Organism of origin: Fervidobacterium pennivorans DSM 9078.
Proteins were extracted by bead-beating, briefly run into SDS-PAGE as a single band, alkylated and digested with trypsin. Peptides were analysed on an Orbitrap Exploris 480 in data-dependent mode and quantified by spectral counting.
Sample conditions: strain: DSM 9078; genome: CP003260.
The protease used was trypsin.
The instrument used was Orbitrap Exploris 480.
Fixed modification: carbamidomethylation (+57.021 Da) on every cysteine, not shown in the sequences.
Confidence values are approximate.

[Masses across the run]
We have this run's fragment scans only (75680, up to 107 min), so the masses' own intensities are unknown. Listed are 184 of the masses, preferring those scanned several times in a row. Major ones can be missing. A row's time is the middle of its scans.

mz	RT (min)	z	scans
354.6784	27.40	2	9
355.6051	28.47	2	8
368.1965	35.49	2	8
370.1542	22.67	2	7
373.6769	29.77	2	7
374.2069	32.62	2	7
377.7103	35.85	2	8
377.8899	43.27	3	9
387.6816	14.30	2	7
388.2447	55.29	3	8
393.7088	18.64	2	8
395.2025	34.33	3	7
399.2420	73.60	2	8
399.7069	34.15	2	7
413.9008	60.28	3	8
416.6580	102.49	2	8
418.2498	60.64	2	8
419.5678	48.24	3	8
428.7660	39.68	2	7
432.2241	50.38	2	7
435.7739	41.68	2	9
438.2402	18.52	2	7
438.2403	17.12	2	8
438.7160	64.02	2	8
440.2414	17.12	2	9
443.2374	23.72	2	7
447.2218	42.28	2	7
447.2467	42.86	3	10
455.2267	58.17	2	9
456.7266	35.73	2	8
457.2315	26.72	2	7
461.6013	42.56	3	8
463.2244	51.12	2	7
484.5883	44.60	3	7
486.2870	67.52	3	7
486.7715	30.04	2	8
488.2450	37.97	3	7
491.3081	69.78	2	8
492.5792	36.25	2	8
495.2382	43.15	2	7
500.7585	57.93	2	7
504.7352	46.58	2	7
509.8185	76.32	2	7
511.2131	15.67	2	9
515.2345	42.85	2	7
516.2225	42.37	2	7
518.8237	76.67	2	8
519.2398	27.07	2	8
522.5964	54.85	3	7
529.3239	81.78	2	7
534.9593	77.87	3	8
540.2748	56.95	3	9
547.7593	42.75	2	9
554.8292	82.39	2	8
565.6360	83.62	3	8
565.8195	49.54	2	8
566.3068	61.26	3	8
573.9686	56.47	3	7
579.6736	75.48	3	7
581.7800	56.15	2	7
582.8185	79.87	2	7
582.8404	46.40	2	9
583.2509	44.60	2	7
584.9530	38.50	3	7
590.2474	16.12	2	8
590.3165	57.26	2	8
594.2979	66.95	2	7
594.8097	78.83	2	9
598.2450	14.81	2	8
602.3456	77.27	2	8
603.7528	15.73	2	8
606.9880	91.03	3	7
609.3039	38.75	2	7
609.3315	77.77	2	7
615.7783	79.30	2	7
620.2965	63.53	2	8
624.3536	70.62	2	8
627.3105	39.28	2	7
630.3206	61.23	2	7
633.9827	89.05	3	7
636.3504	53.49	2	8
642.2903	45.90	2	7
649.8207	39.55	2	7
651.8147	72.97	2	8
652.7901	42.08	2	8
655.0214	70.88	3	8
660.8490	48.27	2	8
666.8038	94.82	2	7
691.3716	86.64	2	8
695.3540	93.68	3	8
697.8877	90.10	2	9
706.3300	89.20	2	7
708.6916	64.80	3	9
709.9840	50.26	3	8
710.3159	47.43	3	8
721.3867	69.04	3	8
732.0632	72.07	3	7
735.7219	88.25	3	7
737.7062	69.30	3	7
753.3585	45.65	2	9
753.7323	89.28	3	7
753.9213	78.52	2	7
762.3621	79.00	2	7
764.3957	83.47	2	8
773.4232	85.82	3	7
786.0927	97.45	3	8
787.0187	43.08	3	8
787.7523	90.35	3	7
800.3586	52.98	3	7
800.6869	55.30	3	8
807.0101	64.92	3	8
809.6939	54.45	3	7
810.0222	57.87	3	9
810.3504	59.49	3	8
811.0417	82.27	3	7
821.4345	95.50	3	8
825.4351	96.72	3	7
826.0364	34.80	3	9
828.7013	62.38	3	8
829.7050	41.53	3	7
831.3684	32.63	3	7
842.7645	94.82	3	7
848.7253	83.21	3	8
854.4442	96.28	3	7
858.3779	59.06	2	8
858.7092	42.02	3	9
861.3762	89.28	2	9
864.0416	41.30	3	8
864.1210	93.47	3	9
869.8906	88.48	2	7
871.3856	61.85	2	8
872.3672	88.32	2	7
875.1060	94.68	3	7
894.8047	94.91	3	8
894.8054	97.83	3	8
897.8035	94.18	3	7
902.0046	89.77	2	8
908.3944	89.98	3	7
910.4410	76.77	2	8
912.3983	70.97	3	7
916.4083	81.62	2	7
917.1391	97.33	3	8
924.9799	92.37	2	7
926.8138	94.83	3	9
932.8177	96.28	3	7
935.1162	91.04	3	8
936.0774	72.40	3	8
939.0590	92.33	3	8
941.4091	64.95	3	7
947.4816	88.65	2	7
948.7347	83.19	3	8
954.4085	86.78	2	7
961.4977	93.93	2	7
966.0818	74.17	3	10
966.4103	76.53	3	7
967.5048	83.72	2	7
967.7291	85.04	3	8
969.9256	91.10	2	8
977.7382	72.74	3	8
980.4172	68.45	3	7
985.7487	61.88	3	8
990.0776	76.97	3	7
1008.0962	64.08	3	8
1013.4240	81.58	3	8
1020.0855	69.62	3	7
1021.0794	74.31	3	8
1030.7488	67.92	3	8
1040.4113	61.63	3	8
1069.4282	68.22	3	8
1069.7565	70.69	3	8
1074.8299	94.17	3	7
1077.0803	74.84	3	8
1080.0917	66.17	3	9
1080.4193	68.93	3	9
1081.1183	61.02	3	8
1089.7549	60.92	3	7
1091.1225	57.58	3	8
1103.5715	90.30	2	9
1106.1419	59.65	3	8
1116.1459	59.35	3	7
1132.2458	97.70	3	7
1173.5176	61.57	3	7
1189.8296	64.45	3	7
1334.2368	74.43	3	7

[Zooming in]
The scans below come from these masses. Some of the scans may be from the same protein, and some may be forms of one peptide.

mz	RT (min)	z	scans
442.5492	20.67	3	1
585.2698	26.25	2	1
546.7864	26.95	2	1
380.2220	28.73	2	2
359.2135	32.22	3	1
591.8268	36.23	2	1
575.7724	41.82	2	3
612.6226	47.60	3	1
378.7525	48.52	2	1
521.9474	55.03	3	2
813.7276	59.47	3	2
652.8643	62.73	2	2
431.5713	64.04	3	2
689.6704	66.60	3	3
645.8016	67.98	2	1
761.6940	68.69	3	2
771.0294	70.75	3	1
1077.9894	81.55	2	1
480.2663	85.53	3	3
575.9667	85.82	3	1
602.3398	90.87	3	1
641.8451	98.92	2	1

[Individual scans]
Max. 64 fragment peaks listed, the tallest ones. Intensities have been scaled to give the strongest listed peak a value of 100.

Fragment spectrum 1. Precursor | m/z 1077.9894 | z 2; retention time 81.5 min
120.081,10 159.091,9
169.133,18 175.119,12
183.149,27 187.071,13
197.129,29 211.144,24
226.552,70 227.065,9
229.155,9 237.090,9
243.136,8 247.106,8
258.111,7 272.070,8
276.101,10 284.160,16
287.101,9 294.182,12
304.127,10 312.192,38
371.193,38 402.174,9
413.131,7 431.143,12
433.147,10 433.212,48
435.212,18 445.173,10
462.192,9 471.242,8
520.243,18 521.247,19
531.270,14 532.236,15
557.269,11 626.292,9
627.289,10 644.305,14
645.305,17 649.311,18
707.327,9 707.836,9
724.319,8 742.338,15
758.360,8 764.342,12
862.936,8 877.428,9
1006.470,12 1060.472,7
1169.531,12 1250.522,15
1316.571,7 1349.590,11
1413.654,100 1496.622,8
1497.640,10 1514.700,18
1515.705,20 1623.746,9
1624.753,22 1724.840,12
Labelled peaks:
649.311: y7
764.342: y8 +D
877.428: y9 +I
1006.470: y10 +E
1169.531: y11 +Y
1413.654: y13 +PF
707.327: y13++
1514.700: y14 +T
1724.840: y16 +PL
431.143: b4
227.065: b2-H2O
413.131: b4-H2O
724.319: b7-H2O
294.182: internal PLT-H2O
312.192: internal PLT
120.081: Imm-F
1515.705: y14 13C
Candidate: EDGEPLTPFYEIDTSGGEAK
Est. probability: 0.90
Protein: Dipeptidyl aminopeptidase/acylaminoacyl peptidase (Ferpe_1527, H9UDK2)

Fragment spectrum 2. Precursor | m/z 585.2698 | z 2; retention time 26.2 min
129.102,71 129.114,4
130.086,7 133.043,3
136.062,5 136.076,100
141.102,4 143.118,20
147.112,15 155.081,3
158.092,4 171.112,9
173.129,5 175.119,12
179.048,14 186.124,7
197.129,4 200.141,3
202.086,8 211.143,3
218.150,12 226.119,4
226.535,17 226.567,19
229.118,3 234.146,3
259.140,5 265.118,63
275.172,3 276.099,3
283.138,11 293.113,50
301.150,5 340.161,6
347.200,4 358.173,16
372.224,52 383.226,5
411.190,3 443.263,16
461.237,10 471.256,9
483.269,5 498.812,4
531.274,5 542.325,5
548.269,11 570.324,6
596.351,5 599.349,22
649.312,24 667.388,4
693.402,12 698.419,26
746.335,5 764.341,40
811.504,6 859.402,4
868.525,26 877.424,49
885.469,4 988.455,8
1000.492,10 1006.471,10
Relative to scan 1, this peptide measures about 985.44 Da lighter. Shared peaks include that scan's y7, y8, y9 and y10.
Labelled peaks:
147.112: y1 +K
218.150: y2 +A
461.237: y5 +GGE
548.269: y6 +S
649.312: y7 +T
764.341: y8 +D
877.424: y9 +I
1006.471: y10 +E
293.113: b2 +YE
129.102: y1-H2O
130.086: y1-NH3
200.141: y2-H2O
746.335: y8-H2O
859.402: y9-H2O
988.455: y10-H2O
265.118: a2
229.118: internal ID
136.076: Imm-Y
Candidate: YEIDTSGGEAK
Est. probability: 0.99
Protein: Dipeptidyl aminopeptidase/acylaminoacyl peptidase (Ferpe_1527, H9UDK2)

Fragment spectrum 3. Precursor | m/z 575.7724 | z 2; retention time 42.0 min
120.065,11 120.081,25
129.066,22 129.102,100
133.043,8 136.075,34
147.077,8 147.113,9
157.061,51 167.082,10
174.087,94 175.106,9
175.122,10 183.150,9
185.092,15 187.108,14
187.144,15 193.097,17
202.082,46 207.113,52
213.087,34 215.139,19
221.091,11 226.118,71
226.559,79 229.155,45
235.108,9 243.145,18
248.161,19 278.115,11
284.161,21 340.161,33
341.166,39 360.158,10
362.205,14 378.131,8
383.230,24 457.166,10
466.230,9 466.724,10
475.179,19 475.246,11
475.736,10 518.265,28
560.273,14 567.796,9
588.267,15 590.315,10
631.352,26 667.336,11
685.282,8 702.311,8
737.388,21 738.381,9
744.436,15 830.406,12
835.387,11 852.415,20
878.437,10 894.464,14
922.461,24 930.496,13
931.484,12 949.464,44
Labelled peaks:
120.065: y1 +T
248.161: y2 +K
362.205: y3 +N
590.315: y5 +DL
737.388: y6 +F
852.415: y7 +D
949.464: y8 +P
202.082: b2 +NS
835.387: y7-NH3
466.230: y8-H2O++
466.724: y8-NH3++
174.087: a2
360.158: internal PDF
378.131: internal DFD
475.179: internal PDFD
588.267: internal PDFDL
702.311: internal PDFDLN
120.081: Imm-F
Candidate: NSPDFDLNKT
Est. probability: 0.99
Protein: Transcriptional regulator (Ferpe_0965, H9UC32)

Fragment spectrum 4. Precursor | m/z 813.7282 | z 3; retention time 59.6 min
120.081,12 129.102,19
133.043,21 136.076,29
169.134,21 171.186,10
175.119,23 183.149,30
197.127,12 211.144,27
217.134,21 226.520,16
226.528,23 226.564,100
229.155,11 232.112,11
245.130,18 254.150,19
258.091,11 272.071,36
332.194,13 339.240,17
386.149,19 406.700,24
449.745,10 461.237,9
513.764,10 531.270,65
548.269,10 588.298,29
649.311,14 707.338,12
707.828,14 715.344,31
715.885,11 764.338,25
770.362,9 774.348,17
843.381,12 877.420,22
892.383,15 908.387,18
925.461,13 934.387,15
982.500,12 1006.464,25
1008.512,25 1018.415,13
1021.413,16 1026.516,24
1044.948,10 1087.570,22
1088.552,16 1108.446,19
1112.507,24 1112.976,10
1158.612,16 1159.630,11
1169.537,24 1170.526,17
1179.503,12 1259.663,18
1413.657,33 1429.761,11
Compared with scan 1, this peptide measures about 284.20 Da heavier. Recurring here: that scan's y7, y8, y9, y10, y11, y13 and y13++. Moved by the same mass: scan 1's b4 to 715.344 (b6 here).
Labelled peaks:
461.237: y5
548.269: y6 +S
649.311: y7 +T
764.338: y8 +D
877.420: y9 +I
1006.464: y10 +E
1169.537: y11 +Y
1413.657: y13 +PF
707.338: y13++
715.344: b6
406.700: b7++ +P
925.461: b8 +L
1026.516: b9 +T
513.764: b9++
129.102: y1-H2O
1008.512: b9-H2O
120.081: Imm-F
136.076: Imm-Y
Candidate: RKEDGEPLTPFYEIDTSGGEAK
Est. probability: 0.99
Protein: Dipeptidyl aminopeptidase/acylaminoacyl peptidase (Ferpe_1527, H9UDK2)

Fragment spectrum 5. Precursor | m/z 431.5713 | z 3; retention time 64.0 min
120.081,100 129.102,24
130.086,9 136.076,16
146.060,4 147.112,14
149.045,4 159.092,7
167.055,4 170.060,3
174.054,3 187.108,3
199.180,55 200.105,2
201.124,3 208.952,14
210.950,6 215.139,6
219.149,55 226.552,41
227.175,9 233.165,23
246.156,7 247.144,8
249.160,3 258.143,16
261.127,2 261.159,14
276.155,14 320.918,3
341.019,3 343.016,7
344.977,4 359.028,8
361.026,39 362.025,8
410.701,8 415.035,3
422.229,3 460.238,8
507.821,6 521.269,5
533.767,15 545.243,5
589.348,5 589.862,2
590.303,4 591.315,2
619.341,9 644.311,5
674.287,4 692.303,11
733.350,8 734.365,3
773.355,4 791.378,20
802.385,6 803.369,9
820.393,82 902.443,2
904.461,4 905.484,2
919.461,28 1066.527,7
Labelled peaks:
147.112: y1 +K
276.155: y2 +E
820.393: y6
410.701: y6++
919.461: y7 +V
460.238: y7++
1066.527: y8 +F
533.767: y8++
590.303: y9++ +L
227.175: b2 +LL
129.102: y1-H2O
130.086: y1-NH3
258.143: y2-H2O
802.385: y6-H2O
803.369: y6-NH3
902.443: y7-NH3
199.180: a2
187.108: internal VS
219.149: internal FV-CO
233.165: internal LF-CO
247.144: internal FV
261.159: internal LF
545.243: internal SWRD
120.081: Imm-F
159.092: Imm-W
Candidate: LLFVSWRDEK
Est. probability: 0.99
Protein: Dipeptidyl aminopeptidase/acylaminoacyl peptidase (Ferpe_1527, H9UDK2)

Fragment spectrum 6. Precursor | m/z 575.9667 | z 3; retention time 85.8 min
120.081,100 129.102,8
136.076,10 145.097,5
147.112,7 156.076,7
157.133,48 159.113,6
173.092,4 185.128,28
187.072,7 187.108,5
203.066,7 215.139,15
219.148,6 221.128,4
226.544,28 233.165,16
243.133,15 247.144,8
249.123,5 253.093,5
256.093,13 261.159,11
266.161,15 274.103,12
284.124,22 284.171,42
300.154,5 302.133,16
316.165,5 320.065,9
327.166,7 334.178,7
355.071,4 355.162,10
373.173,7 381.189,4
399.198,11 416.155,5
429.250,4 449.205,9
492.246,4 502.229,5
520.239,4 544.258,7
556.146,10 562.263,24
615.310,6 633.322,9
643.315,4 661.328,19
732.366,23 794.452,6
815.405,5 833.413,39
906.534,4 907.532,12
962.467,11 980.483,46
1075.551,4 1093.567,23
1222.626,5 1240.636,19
Labelled peaks:
147.112: y1 +K
284.171: y2 +H
399.198: y3 +D
562.263: y4 +Y
661.328: y5 +V
732.366: y6 +A
833.413: y7 +T
980.483: y8 +F
1093.567: y9 +L
1240.636: y10 +F
185.128: b2 +IA
300.154: b3 +D
633.322: b6 +SVF
129.102: y1-H2O
266.161: y2-H2O
381.189: y3-H2O
643.315: y5-H2O
815.405: y7-H2O
962.467: y8-H2O
1075.551: y9-H2O
1222.626: y10-H2O
615.310: b6-H2O
157.133: a2
145.097: internal TA-CO
159.113: internal SV-CO
173.092: internal TA
187.072: internal AD
187.108: internal SV
203.066: internal DS
219.148: internal VF-CO
221.128: internal FT-CO
233.165: internal FL-CO
247.144: internal VF
249.123: internal FT
253.093: internal DH
256.093: internal ADS-H2O
261.159: internal FL
274.103: internal ADS
284.124: internal DSV-H2O
302.133: internal DSV
316.165: internal SVF-H2O
334.178: internal SVF
373.173: internal ADSV
416.155: internal YDH
449.205: internal DSVF
120.081: Imm-F
136.076: Imm-Y
Candidate: IADSVFLFTAVYDHK
Est. probability: 0.99
Protein: Dipeptidyl aminopeptidase/acylaminoacyl peptidase (Ferpe_1527, H9UDK2)

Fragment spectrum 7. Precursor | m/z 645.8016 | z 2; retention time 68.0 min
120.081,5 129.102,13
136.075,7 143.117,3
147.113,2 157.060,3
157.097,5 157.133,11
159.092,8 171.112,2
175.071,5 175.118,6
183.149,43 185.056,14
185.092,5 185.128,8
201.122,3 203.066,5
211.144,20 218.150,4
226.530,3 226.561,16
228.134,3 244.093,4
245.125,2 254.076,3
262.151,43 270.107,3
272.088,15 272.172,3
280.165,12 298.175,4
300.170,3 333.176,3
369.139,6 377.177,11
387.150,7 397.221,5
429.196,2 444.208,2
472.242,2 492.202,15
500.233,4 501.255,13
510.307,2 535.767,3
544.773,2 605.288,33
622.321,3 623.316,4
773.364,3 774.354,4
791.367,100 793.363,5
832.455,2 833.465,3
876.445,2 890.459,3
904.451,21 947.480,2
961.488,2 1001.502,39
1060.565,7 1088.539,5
Labelled peaks:
175.118: y1 +R
262.151: y2 +S
377.177: y3 +D
492.202: y4 +D
605.288: y5 +L
791.367: y6 +W
904.451: y7 +I
1001.502: y8 +P
501.255: y8++
1088.539: y9 +S
544.773: y9++
203.066: b2 +DS
387.150: b4 +SP
500.233: b5 +I
245.125: y2-NH3
773.364: y6-H2O
535.767: y9-H2O++
185.056: b2-H2O
272.088: b3-H2O
369.139: b4-H2O
175.071: a2
472.242: a5
157.097: internal SP-CO
183.149: internal PI-CO
185.092: internal SP
211.144: internal PI
280.165: internal SPI-H2O
298.175: internal SPI
300.170: internal IW
397.221: internal PIW
510.307: internal PIWL
159.092: Imm-W
Candidate: DSSPIWLDDSR
Est. probability: 0.99
Protein: Dipeptidyl aminopeptidase/acylaminoacyl peptidase (Ferpe_1527, H9UDK2)
Another precursor seems to contribute: GGLLDPIPGGTYK (2+, m/z 644.35): y1 147.113, b3 228.134, y6 622.321, y8 832.455, y9 947.480, y10 1060.565

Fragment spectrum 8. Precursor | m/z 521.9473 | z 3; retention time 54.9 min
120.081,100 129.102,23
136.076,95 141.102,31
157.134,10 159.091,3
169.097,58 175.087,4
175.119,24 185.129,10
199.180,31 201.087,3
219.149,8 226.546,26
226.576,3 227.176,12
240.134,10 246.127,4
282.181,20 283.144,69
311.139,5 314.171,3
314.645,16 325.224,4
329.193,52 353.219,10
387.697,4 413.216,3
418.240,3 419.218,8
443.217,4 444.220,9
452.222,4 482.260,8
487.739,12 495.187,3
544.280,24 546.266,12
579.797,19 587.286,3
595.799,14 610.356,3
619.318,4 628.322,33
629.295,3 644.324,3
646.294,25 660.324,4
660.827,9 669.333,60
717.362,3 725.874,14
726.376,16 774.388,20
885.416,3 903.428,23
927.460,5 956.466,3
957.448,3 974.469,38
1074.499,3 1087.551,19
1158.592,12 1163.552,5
Relative to scan 5, the neutral mass is about 271.13 Da heavier. Shared peaks include that scan's b2. Shifted by that mass, divided by the ion's charge: that scan's y1 to 418.240 (y3 here), y6++ to 546.266 (y8++ here), y7++ to 595.799 (y9++ here), y8++ to 669.333 (y10++ here), y9++ to 725.874 (y11++ here).
Labelled peaks:
175.119: y1 +R
418.240: y3 +KD
546.266: y8++
595.799: y9++ +V
669.333: y10++ +F
725.874: y11++ +L
227.176: b2 +LL
1074.499: y8-NH3
587.286: y9-NH3++
660.324: y10-H2O++
717.362: y11-NH3++
199.180: a2
120.081: Imm-F
159.091: Imm-W
726.376: y11++ 13C
Candidate: LLFVSWRDEKDR
Est. probability: 0.99
Protein: Dipeptidyl aminopeptidase/acylaminoacyl peptidase (Ferpe_1527, H9UDK2)

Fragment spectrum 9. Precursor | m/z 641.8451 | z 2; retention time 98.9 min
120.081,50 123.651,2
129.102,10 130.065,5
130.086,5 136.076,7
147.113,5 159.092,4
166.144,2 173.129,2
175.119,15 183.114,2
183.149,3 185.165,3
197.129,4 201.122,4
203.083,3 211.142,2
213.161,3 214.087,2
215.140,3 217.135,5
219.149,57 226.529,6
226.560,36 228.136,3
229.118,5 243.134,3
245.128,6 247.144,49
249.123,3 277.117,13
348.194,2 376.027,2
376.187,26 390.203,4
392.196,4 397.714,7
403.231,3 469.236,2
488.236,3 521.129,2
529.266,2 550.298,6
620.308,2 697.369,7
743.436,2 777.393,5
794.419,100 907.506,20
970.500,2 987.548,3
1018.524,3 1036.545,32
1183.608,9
Labelled peaks:
175.119: y1 +R
403.231: y3 +VE
550.298: y4 +F
697.369: y5 +F
794.419: y6 +P
397.714: y6++
907.506: y7 +L
1036.545: y8 +E
1183.608: y9 +F
247.144: b2 +VF
376.187: b3 +E
777.393: y6-NH3
219.149: a2
348.194: a3
183.149: internal LP-CO
201.122: internal VE-CO
211.142: internal LP
215.140: internal EL-CO
217.135: internal PF-CO
229.118: internal VE
243.134: internal EL
245.128: internal PF
249.123: internal FE-CO
277.117: internal FE
390.203: internal FEL
392.196: internal PFF
620.308: internal PFFVE
120.081: Imm-F
Candidate: VFELPFFVER
Est. probability: 0.99
Protein: Dipeptidyl aminopeptidase/acylaminoacyl peptidase (Ferpe_1527, H9UDK2)

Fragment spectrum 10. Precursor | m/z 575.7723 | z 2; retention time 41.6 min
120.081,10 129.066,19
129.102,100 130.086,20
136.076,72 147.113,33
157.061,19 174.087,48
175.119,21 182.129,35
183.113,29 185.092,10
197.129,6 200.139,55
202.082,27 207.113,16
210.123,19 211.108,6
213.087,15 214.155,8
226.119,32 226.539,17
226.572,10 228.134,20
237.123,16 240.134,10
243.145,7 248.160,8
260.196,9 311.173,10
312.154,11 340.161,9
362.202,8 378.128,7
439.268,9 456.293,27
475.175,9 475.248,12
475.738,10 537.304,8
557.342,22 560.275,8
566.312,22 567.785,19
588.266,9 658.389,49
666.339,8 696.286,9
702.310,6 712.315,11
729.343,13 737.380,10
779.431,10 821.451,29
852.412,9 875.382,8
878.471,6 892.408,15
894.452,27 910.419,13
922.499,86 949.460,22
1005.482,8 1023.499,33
The same precursor as scan 3 and at about the same time. The peaks in common include scan 3's b2, y2, y3, y6, y7 and y8.
Labelled peaks:
248.160: y2 +KT
362.202: y3 +N
737.380: y6 +FDL
852.412: y7 +D
949.460: y8 +P
202.082: b2 +NS
174.087: a2
120.081: Imm-F
Candidate: NSPDFDLNKT
Est. probability: 0.75
Protein: Transcriptional regulator (Ferpe_0965, H9UC32), if the peptide is right

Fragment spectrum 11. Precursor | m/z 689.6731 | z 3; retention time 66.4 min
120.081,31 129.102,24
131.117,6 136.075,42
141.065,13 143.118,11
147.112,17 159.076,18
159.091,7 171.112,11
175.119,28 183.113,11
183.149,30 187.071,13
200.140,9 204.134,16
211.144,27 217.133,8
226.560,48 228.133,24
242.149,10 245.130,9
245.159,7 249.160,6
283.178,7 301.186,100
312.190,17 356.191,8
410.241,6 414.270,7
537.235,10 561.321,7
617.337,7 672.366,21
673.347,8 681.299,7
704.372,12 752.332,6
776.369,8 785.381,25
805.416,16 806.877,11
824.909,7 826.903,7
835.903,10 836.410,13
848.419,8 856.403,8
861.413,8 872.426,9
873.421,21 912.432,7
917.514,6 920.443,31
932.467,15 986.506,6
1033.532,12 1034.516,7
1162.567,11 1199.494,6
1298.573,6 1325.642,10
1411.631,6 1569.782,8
Labelled peaks:
175.119: y1 +R
617.337: y6
704.372: y7 +S
805.416: y8 +T
920.443: y9 +D
1033.532: y10 +I
1162.567: y11 +E
1325.642: y12 +Y
785.381: y14++ +PF
835.903: y15++ +T
187.071: b2 +GE
776.369: y14-H2O++
826.903: y15-H2O++
932.467: y17-NH3++
159.076: a2
312.190: internal PLT
537.235: internal PFYE
120.081: Imm-F
136.075: Imm-Y
836.410: y15++ 13C
Candidate: GEPLTPFYEIDTSGGEAKR
Est. probability: 0.99
Protein: Dipeptidyl aminopeptidase/acylaminoacyl peptidase (Ferpe_1527, H9UDK2)

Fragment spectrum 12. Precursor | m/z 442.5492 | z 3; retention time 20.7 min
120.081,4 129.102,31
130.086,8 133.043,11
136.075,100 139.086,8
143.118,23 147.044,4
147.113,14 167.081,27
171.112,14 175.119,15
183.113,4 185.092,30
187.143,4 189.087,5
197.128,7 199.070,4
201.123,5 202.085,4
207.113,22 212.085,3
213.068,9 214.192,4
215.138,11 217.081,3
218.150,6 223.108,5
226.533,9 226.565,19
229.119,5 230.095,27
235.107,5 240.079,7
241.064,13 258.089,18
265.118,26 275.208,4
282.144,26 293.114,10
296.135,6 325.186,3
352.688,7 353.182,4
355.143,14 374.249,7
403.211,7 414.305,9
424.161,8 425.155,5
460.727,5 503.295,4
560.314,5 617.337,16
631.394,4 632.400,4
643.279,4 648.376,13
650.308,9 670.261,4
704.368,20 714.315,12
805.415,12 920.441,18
Against scan 2, this peptide measures about 156.10 Da heavier. Recurring here: scan 2's b2. Shifted by that mass: scan 2's y2 to 374.249 (y3 here), y5 to 617.337 (y6 here), y6 to 704.368 (y7 here), y7 to 805.415 (y8 here), y8 to 920.441 (y9 here).
Labelled peaks:
175.119: y1 +R
374.249: y3 +AK
503.295: y4 +E
560.314: y5 +G
617.337: y6 +G
704.368: y7 +S
352.688: y7++
805.415: y8 +T
403.211: y8++
920.441: y9 +D
460.727: y9++
293.114: b2 +YE
265.118: a2
136.075: Imm-Y
Candidate: YEIDTSGGEAKR
Est. probability: 0.99
Protein: Dipeptidyl aminopeptidase/acylaminoacyl peptidase (Ferpe_1527, H9UDK2)

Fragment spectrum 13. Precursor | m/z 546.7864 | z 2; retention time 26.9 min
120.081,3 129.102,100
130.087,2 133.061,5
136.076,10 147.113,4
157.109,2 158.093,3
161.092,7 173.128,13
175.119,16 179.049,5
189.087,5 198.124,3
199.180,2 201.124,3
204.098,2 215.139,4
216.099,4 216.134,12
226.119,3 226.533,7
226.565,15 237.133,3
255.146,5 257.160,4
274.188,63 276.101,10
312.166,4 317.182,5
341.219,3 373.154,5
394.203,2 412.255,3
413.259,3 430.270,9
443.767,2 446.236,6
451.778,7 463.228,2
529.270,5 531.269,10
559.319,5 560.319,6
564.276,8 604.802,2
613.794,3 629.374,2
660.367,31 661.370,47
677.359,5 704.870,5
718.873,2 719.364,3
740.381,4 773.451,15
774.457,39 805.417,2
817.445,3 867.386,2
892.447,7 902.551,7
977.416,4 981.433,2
Labelled peaks:
175.119: y1 +R
463.228: y4 +SSN
564.276: y5 +T
677.359: y6 +L
805.417: y7 +Q
892.447: y8 +S
201.124: b2 +SL
157.109: y1-H2O
158.093: y1-NH3
394.203: y7-H2O++
173.128: a2
Candidate: SLSQLTSSNR
Est. probability: 0.80
Protein: Dipeptidyl aminopeptidase/acylaminoacyl peptidase (Ferpe_1527, H9UDK2), if the peptide is right

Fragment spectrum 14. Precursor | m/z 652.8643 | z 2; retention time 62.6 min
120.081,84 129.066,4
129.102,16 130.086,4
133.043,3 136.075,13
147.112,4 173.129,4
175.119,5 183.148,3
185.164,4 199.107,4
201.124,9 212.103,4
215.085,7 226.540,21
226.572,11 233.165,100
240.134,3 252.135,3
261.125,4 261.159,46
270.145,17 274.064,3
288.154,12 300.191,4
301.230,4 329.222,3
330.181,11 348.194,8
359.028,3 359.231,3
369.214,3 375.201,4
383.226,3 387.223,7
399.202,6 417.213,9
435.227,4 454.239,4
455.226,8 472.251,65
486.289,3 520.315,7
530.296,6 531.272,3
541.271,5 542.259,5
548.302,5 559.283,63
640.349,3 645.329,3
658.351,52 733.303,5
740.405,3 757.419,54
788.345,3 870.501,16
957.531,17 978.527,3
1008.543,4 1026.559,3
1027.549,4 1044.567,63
Labelled peaks:
147.112: y1 +K
375.201: y4 +NGG
472.251: y5 +P
559.283: y6 +S
658.351: y7 +V
757.419: y8 +V
870.501: y9 +L
957.531: y10 +S
261.159: b2 +FL
348.194: b3 +S
435.227: b4 +S
548.302: b5 +L
1044.567: b10
129.102: y1-H2O
130.086: y1-NH3
455.226: y5-NH3
541.271: y6-H2O
542.259: y6-NH3
640.349: y7-H2O
330.181: b3-H2O
417.213: b4-H2O
530.296: b5-H2O
1026.559: b10-H2O
1027.549: b10-NH3
233.165: a2
520.315: a5
173.129: internal LS-CO
201.124: internal LS
212.103: internal PN
270.145: internal LSS-H2O
288.154: internal LSS
300.191: internal SLV
383.226: internal VVSP
387.223: internal SSLV
120.081: Imm-F
Candidate: FLSSLVVSPNGGK
Est. probability: 0.99
Protein: Dipeptidyl aminopeptidase/acylaminoacyl peptidase (Ferpe_1527, H9UDK2)

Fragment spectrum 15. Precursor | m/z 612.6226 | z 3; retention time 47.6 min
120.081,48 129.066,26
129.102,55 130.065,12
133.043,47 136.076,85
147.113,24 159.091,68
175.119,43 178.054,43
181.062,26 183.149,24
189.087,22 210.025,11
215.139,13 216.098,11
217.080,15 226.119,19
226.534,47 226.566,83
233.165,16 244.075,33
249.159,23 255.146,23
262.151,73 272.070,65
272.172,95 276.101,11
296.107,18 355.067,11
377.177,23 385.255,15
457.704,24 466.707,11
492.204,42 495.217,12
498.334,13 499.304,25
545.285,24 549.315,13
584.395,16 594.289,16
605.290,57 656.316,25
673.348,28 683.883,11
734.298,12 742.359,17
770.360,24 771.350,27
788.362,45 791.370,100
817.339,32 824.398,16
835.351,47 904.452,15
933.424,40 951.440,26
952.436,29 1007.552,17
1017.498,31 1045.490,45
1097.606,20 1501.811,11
Relative to scan 7, this peptide measures about 545.26 Da heavier. The peaks in common include that scan's y1, y2, y3, y4, y5, y6 and y7. Shifted by that mass: scan 7's b5 to 1045.490 (b10 here).
Labelled peaks:
175.119: y1 +R
262.151: y2 +S
377.177: y3 +D
492.204: y4 +D
605.290: y5 +L
791.370: y6 +W
904.452: y7 +I
189.087: b2 +TS
835.351: b8
466.707: b9++ +P
1045.490: b10 +I
817.339: b8-H2O
457.704: b9-H2O++
1017.498: a10
159.091: Imm-W
Candidate: TSSNRDSSPIWLDDSR
Est. probability: 0.99
Protein: Dipeptidyl aminopeptidase/acylaminoacyl peptidase (Ferpe_1527, H9UDK2)

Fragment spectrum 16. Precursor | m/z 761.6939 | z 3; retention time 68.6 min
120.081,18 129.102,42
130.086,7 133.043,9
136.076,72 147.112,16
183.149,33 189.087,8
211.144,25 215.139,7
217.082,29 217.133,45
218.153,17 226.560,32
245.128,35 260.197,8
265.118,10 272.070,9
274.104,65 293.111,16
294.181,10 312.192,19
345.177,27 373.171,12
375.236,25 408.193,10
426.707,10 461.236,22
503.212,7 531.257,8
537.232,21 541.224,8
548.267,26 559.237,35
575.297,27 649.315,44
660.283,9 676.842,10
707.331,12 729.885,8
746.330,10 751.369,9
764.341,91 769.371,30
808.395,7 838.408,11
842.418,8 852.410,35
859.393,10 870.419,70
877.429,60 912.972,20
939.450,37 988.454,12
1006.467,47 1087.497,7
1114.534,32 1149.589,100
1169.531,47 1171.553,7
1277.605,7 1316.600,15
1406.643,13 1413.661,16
Compared with scan 1, this peptide measures about 128.10 Da heavier. Recurring here: scan 1's y7, y8, y9, y10, y11, y13 and y13++. Shifted by that mass: that scan's b4 to 559.237 (b5 here).
Labelled peaks:
147.112: y1 +K
218.153: y2 +A
461.236: y5 +GGE
548.267: y6 +S
649.315: y7 +T
764.341: y8 +D
877.429: y9 +I
1006.467: y10 +E
1169.531: y11 +Y
1316.600: y12 +F
1413.661: y13 +P
707.331: y13++
373.171: b3 +KED
559.237: b5 +GE
769.371: b7 +PL
870.419: b8 +T
1114.534: b10 +PF
1277.605: b11 +Y
1406.643: b12 +E
129.102: y1-H2O
130.086: y1-NH3
746.330: y8-H2O
988.454: y10-H2O
541.224: b5-H2O
751.369: b7-H2O
852.410: b8-H2O
426.707: b8-H2O++
859.393: b15-H2O++
345.177: a3
183.149: internal PL-CO
189.087: internal TS
211.144: internal PL
215.139: internal LT
217.082: internal DT
217.133: internal PF-CO
245.128: internal PF
265.118: internal YE-CO
293.111: internal YE
294.181: internal PLT-H2O
312.192: internal PLT
408.193: internal PFY
537.232: internal PFYE
120.081: Imm-F
136.076: Imm-Y
Candidate: KEDGEPLTPFYEIDTSGGEAK
Est. probability: 0.99
Protein: Dipeptidyl aminopeptidase/acylaminoacyl peptidase (Ferpe_1527, H9UDK2)

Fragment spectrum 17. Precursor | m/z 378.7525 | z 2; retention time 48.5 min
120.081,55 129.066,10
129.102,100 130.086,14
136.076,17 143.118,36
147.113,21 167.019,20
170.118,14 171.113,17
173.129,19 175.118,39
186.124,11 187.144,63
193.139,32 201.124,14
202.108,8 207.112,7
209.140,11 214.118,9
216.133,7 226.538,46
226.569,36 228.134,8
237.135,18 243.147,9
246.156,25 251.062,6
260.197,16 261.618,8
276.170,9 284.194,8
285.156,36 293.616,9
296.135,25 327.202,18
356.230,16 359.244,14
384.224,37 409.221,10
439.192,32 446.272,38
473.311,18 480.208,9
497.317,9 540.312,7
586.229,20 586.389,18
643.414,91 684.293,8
Labelled peaks:
147.113: y1 +K
260.197: y2 +I
473.311: y4 +NV
586.389: y5 +I
643.414: y6 +G
171.113: b2 +LG
284.194: b3 +I
497.317: b5 +NV
129.102: y1-H2O
130.086: y1-NH3
143.118: a2
285.156: internal GIN
327.202: internal INV
384.224: internal GINV
Candidate: LGINVIK
Est. probability: 0.95
Protein: (P)ppGpp synthetase, RelA/SpoT family (Ferpe_1362, H9UD45)

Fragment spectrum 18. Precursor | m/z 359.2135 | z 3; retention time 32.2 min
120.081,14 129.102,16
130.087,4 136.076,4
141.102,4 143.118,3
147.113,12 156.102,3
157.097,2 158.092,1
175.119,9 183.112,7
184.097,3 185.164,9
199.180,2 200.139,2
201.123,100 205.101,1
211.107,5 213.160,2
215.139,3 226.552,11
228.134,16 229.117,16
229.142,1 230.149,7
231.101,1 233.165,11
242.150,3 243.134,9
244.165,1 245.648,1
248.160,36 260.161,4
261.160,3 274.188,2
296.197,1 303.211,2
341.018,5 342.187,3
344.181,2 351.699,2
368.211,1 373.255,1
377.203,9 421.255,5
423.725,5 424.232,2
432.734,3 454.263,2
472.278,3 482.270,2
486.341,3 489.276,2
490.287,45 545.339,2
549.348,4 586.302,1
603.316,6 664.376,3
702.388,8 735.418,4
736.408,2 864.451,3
Labelled peaks:
175.119: y1 +R
303.211: y2 +K
489.276: y4 +GE
603.316: y5 +N
702.388: y6 +V
351.699: y6++
261.160: b2 +LF
158.092: y1-NH3
586.302: y5-NH3
233.165: a2
120.081: Imm-F
Candidate: LFIVNGEKR
Est. probability: 0.90
Protein: Transcriptional regulator (Ferpe_0965, H9UC32)
Another precursor seems to contribute: IVEADKFVR (3+, m/z 359.54): b2 213.160, y2 274.188, y3 421.255, y4 549.348, y5 664.376, y6 735.418, y7 864.451

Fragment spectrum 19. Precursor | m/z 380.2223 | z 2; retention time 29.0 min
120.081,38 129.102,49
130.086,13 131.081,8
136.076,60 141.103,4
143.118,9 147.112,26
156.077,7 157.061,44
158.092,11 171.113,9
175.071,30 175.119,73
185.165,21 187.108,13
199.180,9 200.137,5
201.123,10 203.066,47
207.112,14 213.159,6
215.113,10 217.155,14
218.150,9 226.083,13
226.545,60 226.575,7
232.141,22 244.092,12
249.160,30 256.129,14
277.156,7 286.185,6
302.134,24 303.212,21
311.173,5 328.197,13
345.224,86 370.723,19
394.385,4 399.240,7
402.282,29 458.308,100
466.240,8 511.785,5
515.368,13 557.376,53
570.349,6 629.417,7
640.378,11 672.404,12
Labelled peaks:
175.119: y1 +R
232.141: y2 +G
345.224: y3 +I
458.308: y4 +I
557.376: y5 +V
672.404: y6 +D
203.066: b2 +SD
302.134: b3 +V
158.092: y1-NH3
215.113: y2-NH3
328.197: y3-NH3
175.071: a2
143.118: internal IG-CO
171.113: internal IG
185.165: internal VI-CO
213.159: internal VI
Candidate: SDVIIGR
Est. probability: 0.99
Protein: Arabinose efflux permease family protein (Ferpe_0470, H9UAR6)

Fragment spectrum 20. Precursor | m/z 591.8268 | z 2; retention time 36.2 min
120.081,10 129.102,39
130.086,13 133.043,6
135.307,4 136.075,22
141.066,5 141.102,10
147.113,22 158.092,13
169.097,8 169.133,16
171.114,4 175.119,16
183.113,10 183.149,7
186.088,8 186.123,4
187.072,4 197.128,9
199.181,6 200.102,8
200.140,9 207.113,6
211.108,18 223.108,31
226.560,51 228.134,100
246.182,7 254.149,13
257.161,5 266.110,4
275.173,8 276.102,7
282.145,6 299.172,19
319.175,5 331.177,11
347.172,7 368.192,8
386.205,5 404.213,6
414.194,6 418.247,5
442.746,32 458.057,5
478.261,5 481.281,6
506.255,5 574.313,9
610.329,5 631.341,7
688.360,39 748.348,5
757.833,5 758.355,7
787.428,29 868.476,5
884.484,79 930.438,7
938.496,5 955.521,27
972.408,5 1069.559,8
Labelled peaks:
147.113: y1 +K
275.173: y2 +Q
404.213: y3 +E
631.341: y5 +NI
688.360: y6 +G
787.428: y7 +V
884.484: y8 +P
442.746: y8++
955.521: y9 +A
478.261: y9++
1069.559: y10 +N
228.134: b2 +IN
299.172: b3 +A
129.102: y1-H2O
130.086: y1-NH3
257.161: y2-H2O
386.205: y3-H2O
938.496: y9-NH3
211.108: b2-NH3
282.145: b3-NH3
200.140: a2
141.102: internal AP-CO
158.092: internal NA-CO
169.097: internal AP
169.133: internal PV-CO
186.088: internal NA
197.128: internal PV
254.149: internal PVG
368.192: internal PVGN
Candidate: INAPVGNIEQK
Est. probability: 0.99
Protein: (P)ppGpp synthetase, RelA/SpoT family (Ferpe_1362, H9UD45)

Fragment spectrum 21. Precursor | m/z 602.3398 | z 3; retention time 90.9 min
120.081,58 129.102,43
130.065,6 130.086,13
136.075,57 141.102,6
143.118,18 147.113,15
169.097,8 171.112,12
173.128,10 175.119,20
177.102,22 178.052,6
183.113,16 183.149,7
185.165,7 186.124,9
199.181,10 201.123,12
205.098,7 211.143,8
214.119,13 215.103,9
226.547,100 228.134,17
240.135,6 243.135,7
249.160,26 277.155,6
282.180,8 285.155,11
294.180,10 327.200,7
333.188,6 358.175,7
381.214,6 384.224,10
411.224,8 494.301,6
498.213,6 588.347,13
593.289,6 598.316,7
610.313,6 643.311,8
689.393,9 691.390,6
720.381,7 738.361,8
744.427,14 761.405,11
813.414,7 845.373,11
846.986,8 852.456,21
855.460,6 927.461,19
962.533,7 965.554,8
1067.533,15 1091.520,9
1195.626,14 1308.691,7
Against scan 17, the neutral mass is about 1048.51 Da heavier. Shared peaks include scan 17's b2 and y1. Shifted by that mass: scan 17's y2 to 1308.691 (y11 here).
Labelled peaks:
147.113: y1 +K
294.180: y2 +F
381.214: y3 +S
494.301: y4 +L
738.361: y6 +ED
1067.533: y9 +SEL
1195.626: y10 +K
598.316: y10++
1308.691: y11 +I
761.405: y13++ +NV
171.112: b2 +LG
129.102: y1-H2O
130.086: y1-NH3
277.155: y2-NH3
143.118: a2
285.155: internal GIN
384.224: internal GINV
120.081: Imm-F
Candidate: LGINVIKSELEDLSFK
Est. probability: 0.99
Protein: (P)ppGpp synthetase, RelA/SpoT family (Ferpe_1362, H9UD45)

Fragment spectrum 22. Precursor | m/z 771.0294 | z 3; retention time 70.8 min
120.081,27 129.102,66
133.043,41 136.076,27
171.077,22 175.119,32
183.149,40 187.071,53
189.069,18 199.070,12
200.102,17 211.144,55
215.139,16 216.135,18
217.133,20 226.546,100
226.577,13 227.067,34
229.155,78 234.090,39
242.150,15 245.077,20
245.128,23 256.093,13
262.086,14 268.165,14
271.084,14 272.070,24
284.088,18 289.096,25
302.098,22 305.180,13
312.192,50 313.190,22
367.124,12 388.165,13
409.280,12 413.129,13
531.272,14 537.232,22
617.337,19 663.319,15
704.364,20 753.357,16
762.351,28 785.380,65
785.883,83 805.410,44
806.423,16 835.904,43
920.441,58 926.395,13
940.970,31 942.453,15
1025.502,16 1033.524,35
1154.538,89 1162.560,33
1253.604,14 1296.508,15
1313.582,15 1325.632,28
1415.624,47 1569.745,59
Compared with scan 1, the neutral mass is about 156.10 Da heavier. Shifted by that mass: scan 1's y7 to 805.410 (y8 here), y8 to 920.441 (y9 here), y9 to 1033.524 (y10 here), y10 to 1162.560 (y11 here), y11 to 1325.632 (y12 here).
Labelled peaks:
175.119: y1 +R
617.337: y6
704.364: y7 +S
805.410: y8 +T
920.441: y9 +D
1033.524: y10 +I
1162.560: y11 +E
1325.632: y12 +Y
663.319: y12++
1569.745: y14 +PF
785.380: y14++
835.904: y15++ +T
940.970: y17++ +PL
245.077: b2 +ED
302.098: b3 +G
1025.502: y19-NH3++
227.067: b2-H2O
284.088: b3-H2O
413.129: b4-H2O
312.192: internal PLT
537.232: internal PFYE
120.081: Imm-F
136.076: Imm-Y
785.883: y14++ 13C
Candidate: EDGEPLTPFYEIDTSGGEAKR
Est. probability: 0.99
Protein: Dipeptidyl aminopeptidase/acylaminoacyl peptidase (Ferpe_1527, H9UDK2)

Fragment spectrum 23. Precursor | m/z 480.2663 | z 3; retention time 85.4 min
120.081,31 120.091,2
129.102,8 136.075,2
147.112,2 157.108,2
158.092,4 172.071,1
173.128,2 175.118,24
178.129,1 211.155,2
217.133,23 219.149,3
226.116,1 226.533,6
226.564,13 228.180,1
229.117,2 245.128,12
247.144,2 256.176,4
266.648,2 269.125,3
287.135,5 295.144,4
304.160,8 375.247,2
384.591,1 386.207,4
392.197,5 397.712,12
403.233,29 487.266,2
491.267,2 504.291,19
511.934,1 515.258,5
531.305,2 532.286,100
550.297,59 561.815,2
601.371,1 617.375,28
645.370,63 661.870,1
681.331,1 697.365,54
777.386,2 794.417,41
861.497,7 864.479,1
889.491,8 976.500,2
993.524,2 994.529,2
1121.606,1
Compared with scan 9, the neutral mass is about 156.10 Da heavier. The peaks in common include scan 9's y1, y3, y4, y5, y6 and y6++. Moved by the same mass: scan 9's b3 to 532.286 (b4 here).
Labelled peaks:
175.118: y1 +R
304.160: y2 +E
403.233: y3 +V
550.297: y4 +F
697.365: y5 +F
794.417: y6 +P
397.712: y6++
256.176: b2 +RV
532.286: b4 +FE
266.648: b4++
645.370: b5 +L
889.491: b7 +PF
157.108: y1-H2O
158.092: y1-NH3
287.135: y2-NH3
386.207: y3-NH3
777.386: y6-NH3
120.081: b2-NH3++
515.258: b4-NH3
228.180: a2
375.247: a3
504.291: a4
617.375: a5
861.497: a7
217.133: internal PF-CO
219.149: internal VF-CO
229.117: internal VE
245.128: internal PF
247.144: internal VF
295.144: internal FF
392.197: internal PFF
491.267: internal PFFV
Candidate: RVFELPFFVER
Est. probability: 0.99
Protein: Dipeptidyl aminopeptidase/acylaminoacyl peptidase (Ferpe_1527, H9UDK2)

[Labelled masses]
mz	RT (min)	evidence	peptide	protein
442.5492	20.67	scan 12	YEIDTSGGEAKR	Dipeptidyl aminopeptidase/acylaminoacyl peptidase (H9UDK2)
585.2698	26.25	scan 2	YEIDTSGGEAK	Dipeptidyl aminopeptidase/acylaminoacyl peptidase (H9UDK2)
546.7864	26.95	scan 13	SLSQLTSSNR (uncertain)	Dipeptidyl aminopeptidase/acylaminoacyl peptidase (H9UDK2), if the peptide is right
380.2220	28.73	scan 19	SDVIIGR	Arabinose efflux permease family protein (H9UAR6)
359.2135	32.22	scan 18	LFIVNGEKR	Transcriptional regulator (H9UC32)
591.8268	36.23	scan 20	INAPVGNIEQK	(P)ppGpp synthetase, RelA/SpoT family (H9UD45)
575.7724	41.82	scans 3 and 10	NSPDFDLNKT	Transcriptional regulator (H9UC32)
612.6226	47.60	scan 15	TSSNRDSSPIWLDDSR	Dipeptidyl aminopeptidase/acylaminoacyl peptidase (H9UDK2)
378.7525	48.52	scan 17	LGINVIK	(P)ppGpp synthetase, RelA/SpoT family (H9UD45)
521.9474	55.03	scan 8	LLFVSWRDEKDR	Dipeptidyl aminopeptidase/acylaminoacyl peptidase (H9UDK2)
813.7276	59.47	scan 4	RKEDGEPLTPFYEIDTSGGEAK	Dipeptidyl aminopeptidase/acylaminoacyl peptidase (H9UDK2)
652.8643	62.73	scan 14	FLSSLVVSPNGGK	Dipeptidyl aminopeptidase/acylaminoacyl peptidase (H9UDK2)
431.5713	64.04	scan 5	LLFVSWRDEK	Dipeptidyl aminopeptidase/acylaminoacyl peptidase (H9UDK2)
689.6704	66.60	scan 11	GEPLTPFYEIDTSGGEAKR	Dipeptidyl aminopeptidase/acylaminoacyl peptidase (H9UDK2)
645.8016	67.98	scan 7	DSSPIWLDDSR	Dipeptidyl aminopeptidase/acylaminoacyl peptidase (H9UDK2)
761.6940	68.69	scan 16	KEDGEPLTPFYEIDTSGGEAK	Dipeptidyl aminopeptidase/acylaminoacyl peptidase (H9UDK2)
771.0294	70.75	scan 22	EDGEPLTPFYEIDTSGGEAKR	Dipeptidyl aminopeptidase/acylaminoacyl peptidase (H9UDK2)
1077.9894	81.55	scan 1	EDGEPLTPFYEIDTSGGEAK	Dipeptidyl aminopeptidase/acylaminoacyl peptidase (H9UDK2)
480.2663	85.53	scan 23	RVFELPFFVER	Dipeptidyl aminopeptidase/acylaminoacyl peptidase (H9UDK2)
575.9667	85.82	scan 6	IADSVFLFTAVYDHK	Dipeptidyl aminopeptidase/acylaminoacyl peptidase (H9UDK2)
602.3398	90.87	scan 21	LGINVIKSELEDLSFK	(P)ppGpp synthetase, RelA/SpoT family (H9UD45)
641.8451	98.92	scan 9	VFELPFFVER	Dipeptidyl aminopeptidase/acylaminoacyl peptidase (H9UDK2)

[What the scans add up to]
- Scans 1, 2, 4, 5, 6, 7, 8, 9, 11, 12, 14, 15, 16, 22 and 23: 15 peptides of Dipeptidyl aminopeptidase/acylaminoacyl peptidase (Ferpe_1527, H9UDK2). These scans cover residues 14-26, 59-86, 88-120 and 124-138 of its 668 residues. Scan 13 may belong here too.
- Scans 3 and 18: 2 peptides of Transcriptional regulator (Ferpe_0965, H9UC32). These scans cover residues 47-56 and 82-90 of its 242 residues. Scan 10 may belong here too.
- Scans 17, 20 and 21: 3 peptides of (P)ppGpp synthetase, RelA/SpoT family (Ferpe_1362, H9UD45). These scans cover residues 146-156 and 217-232 of its 743 residues.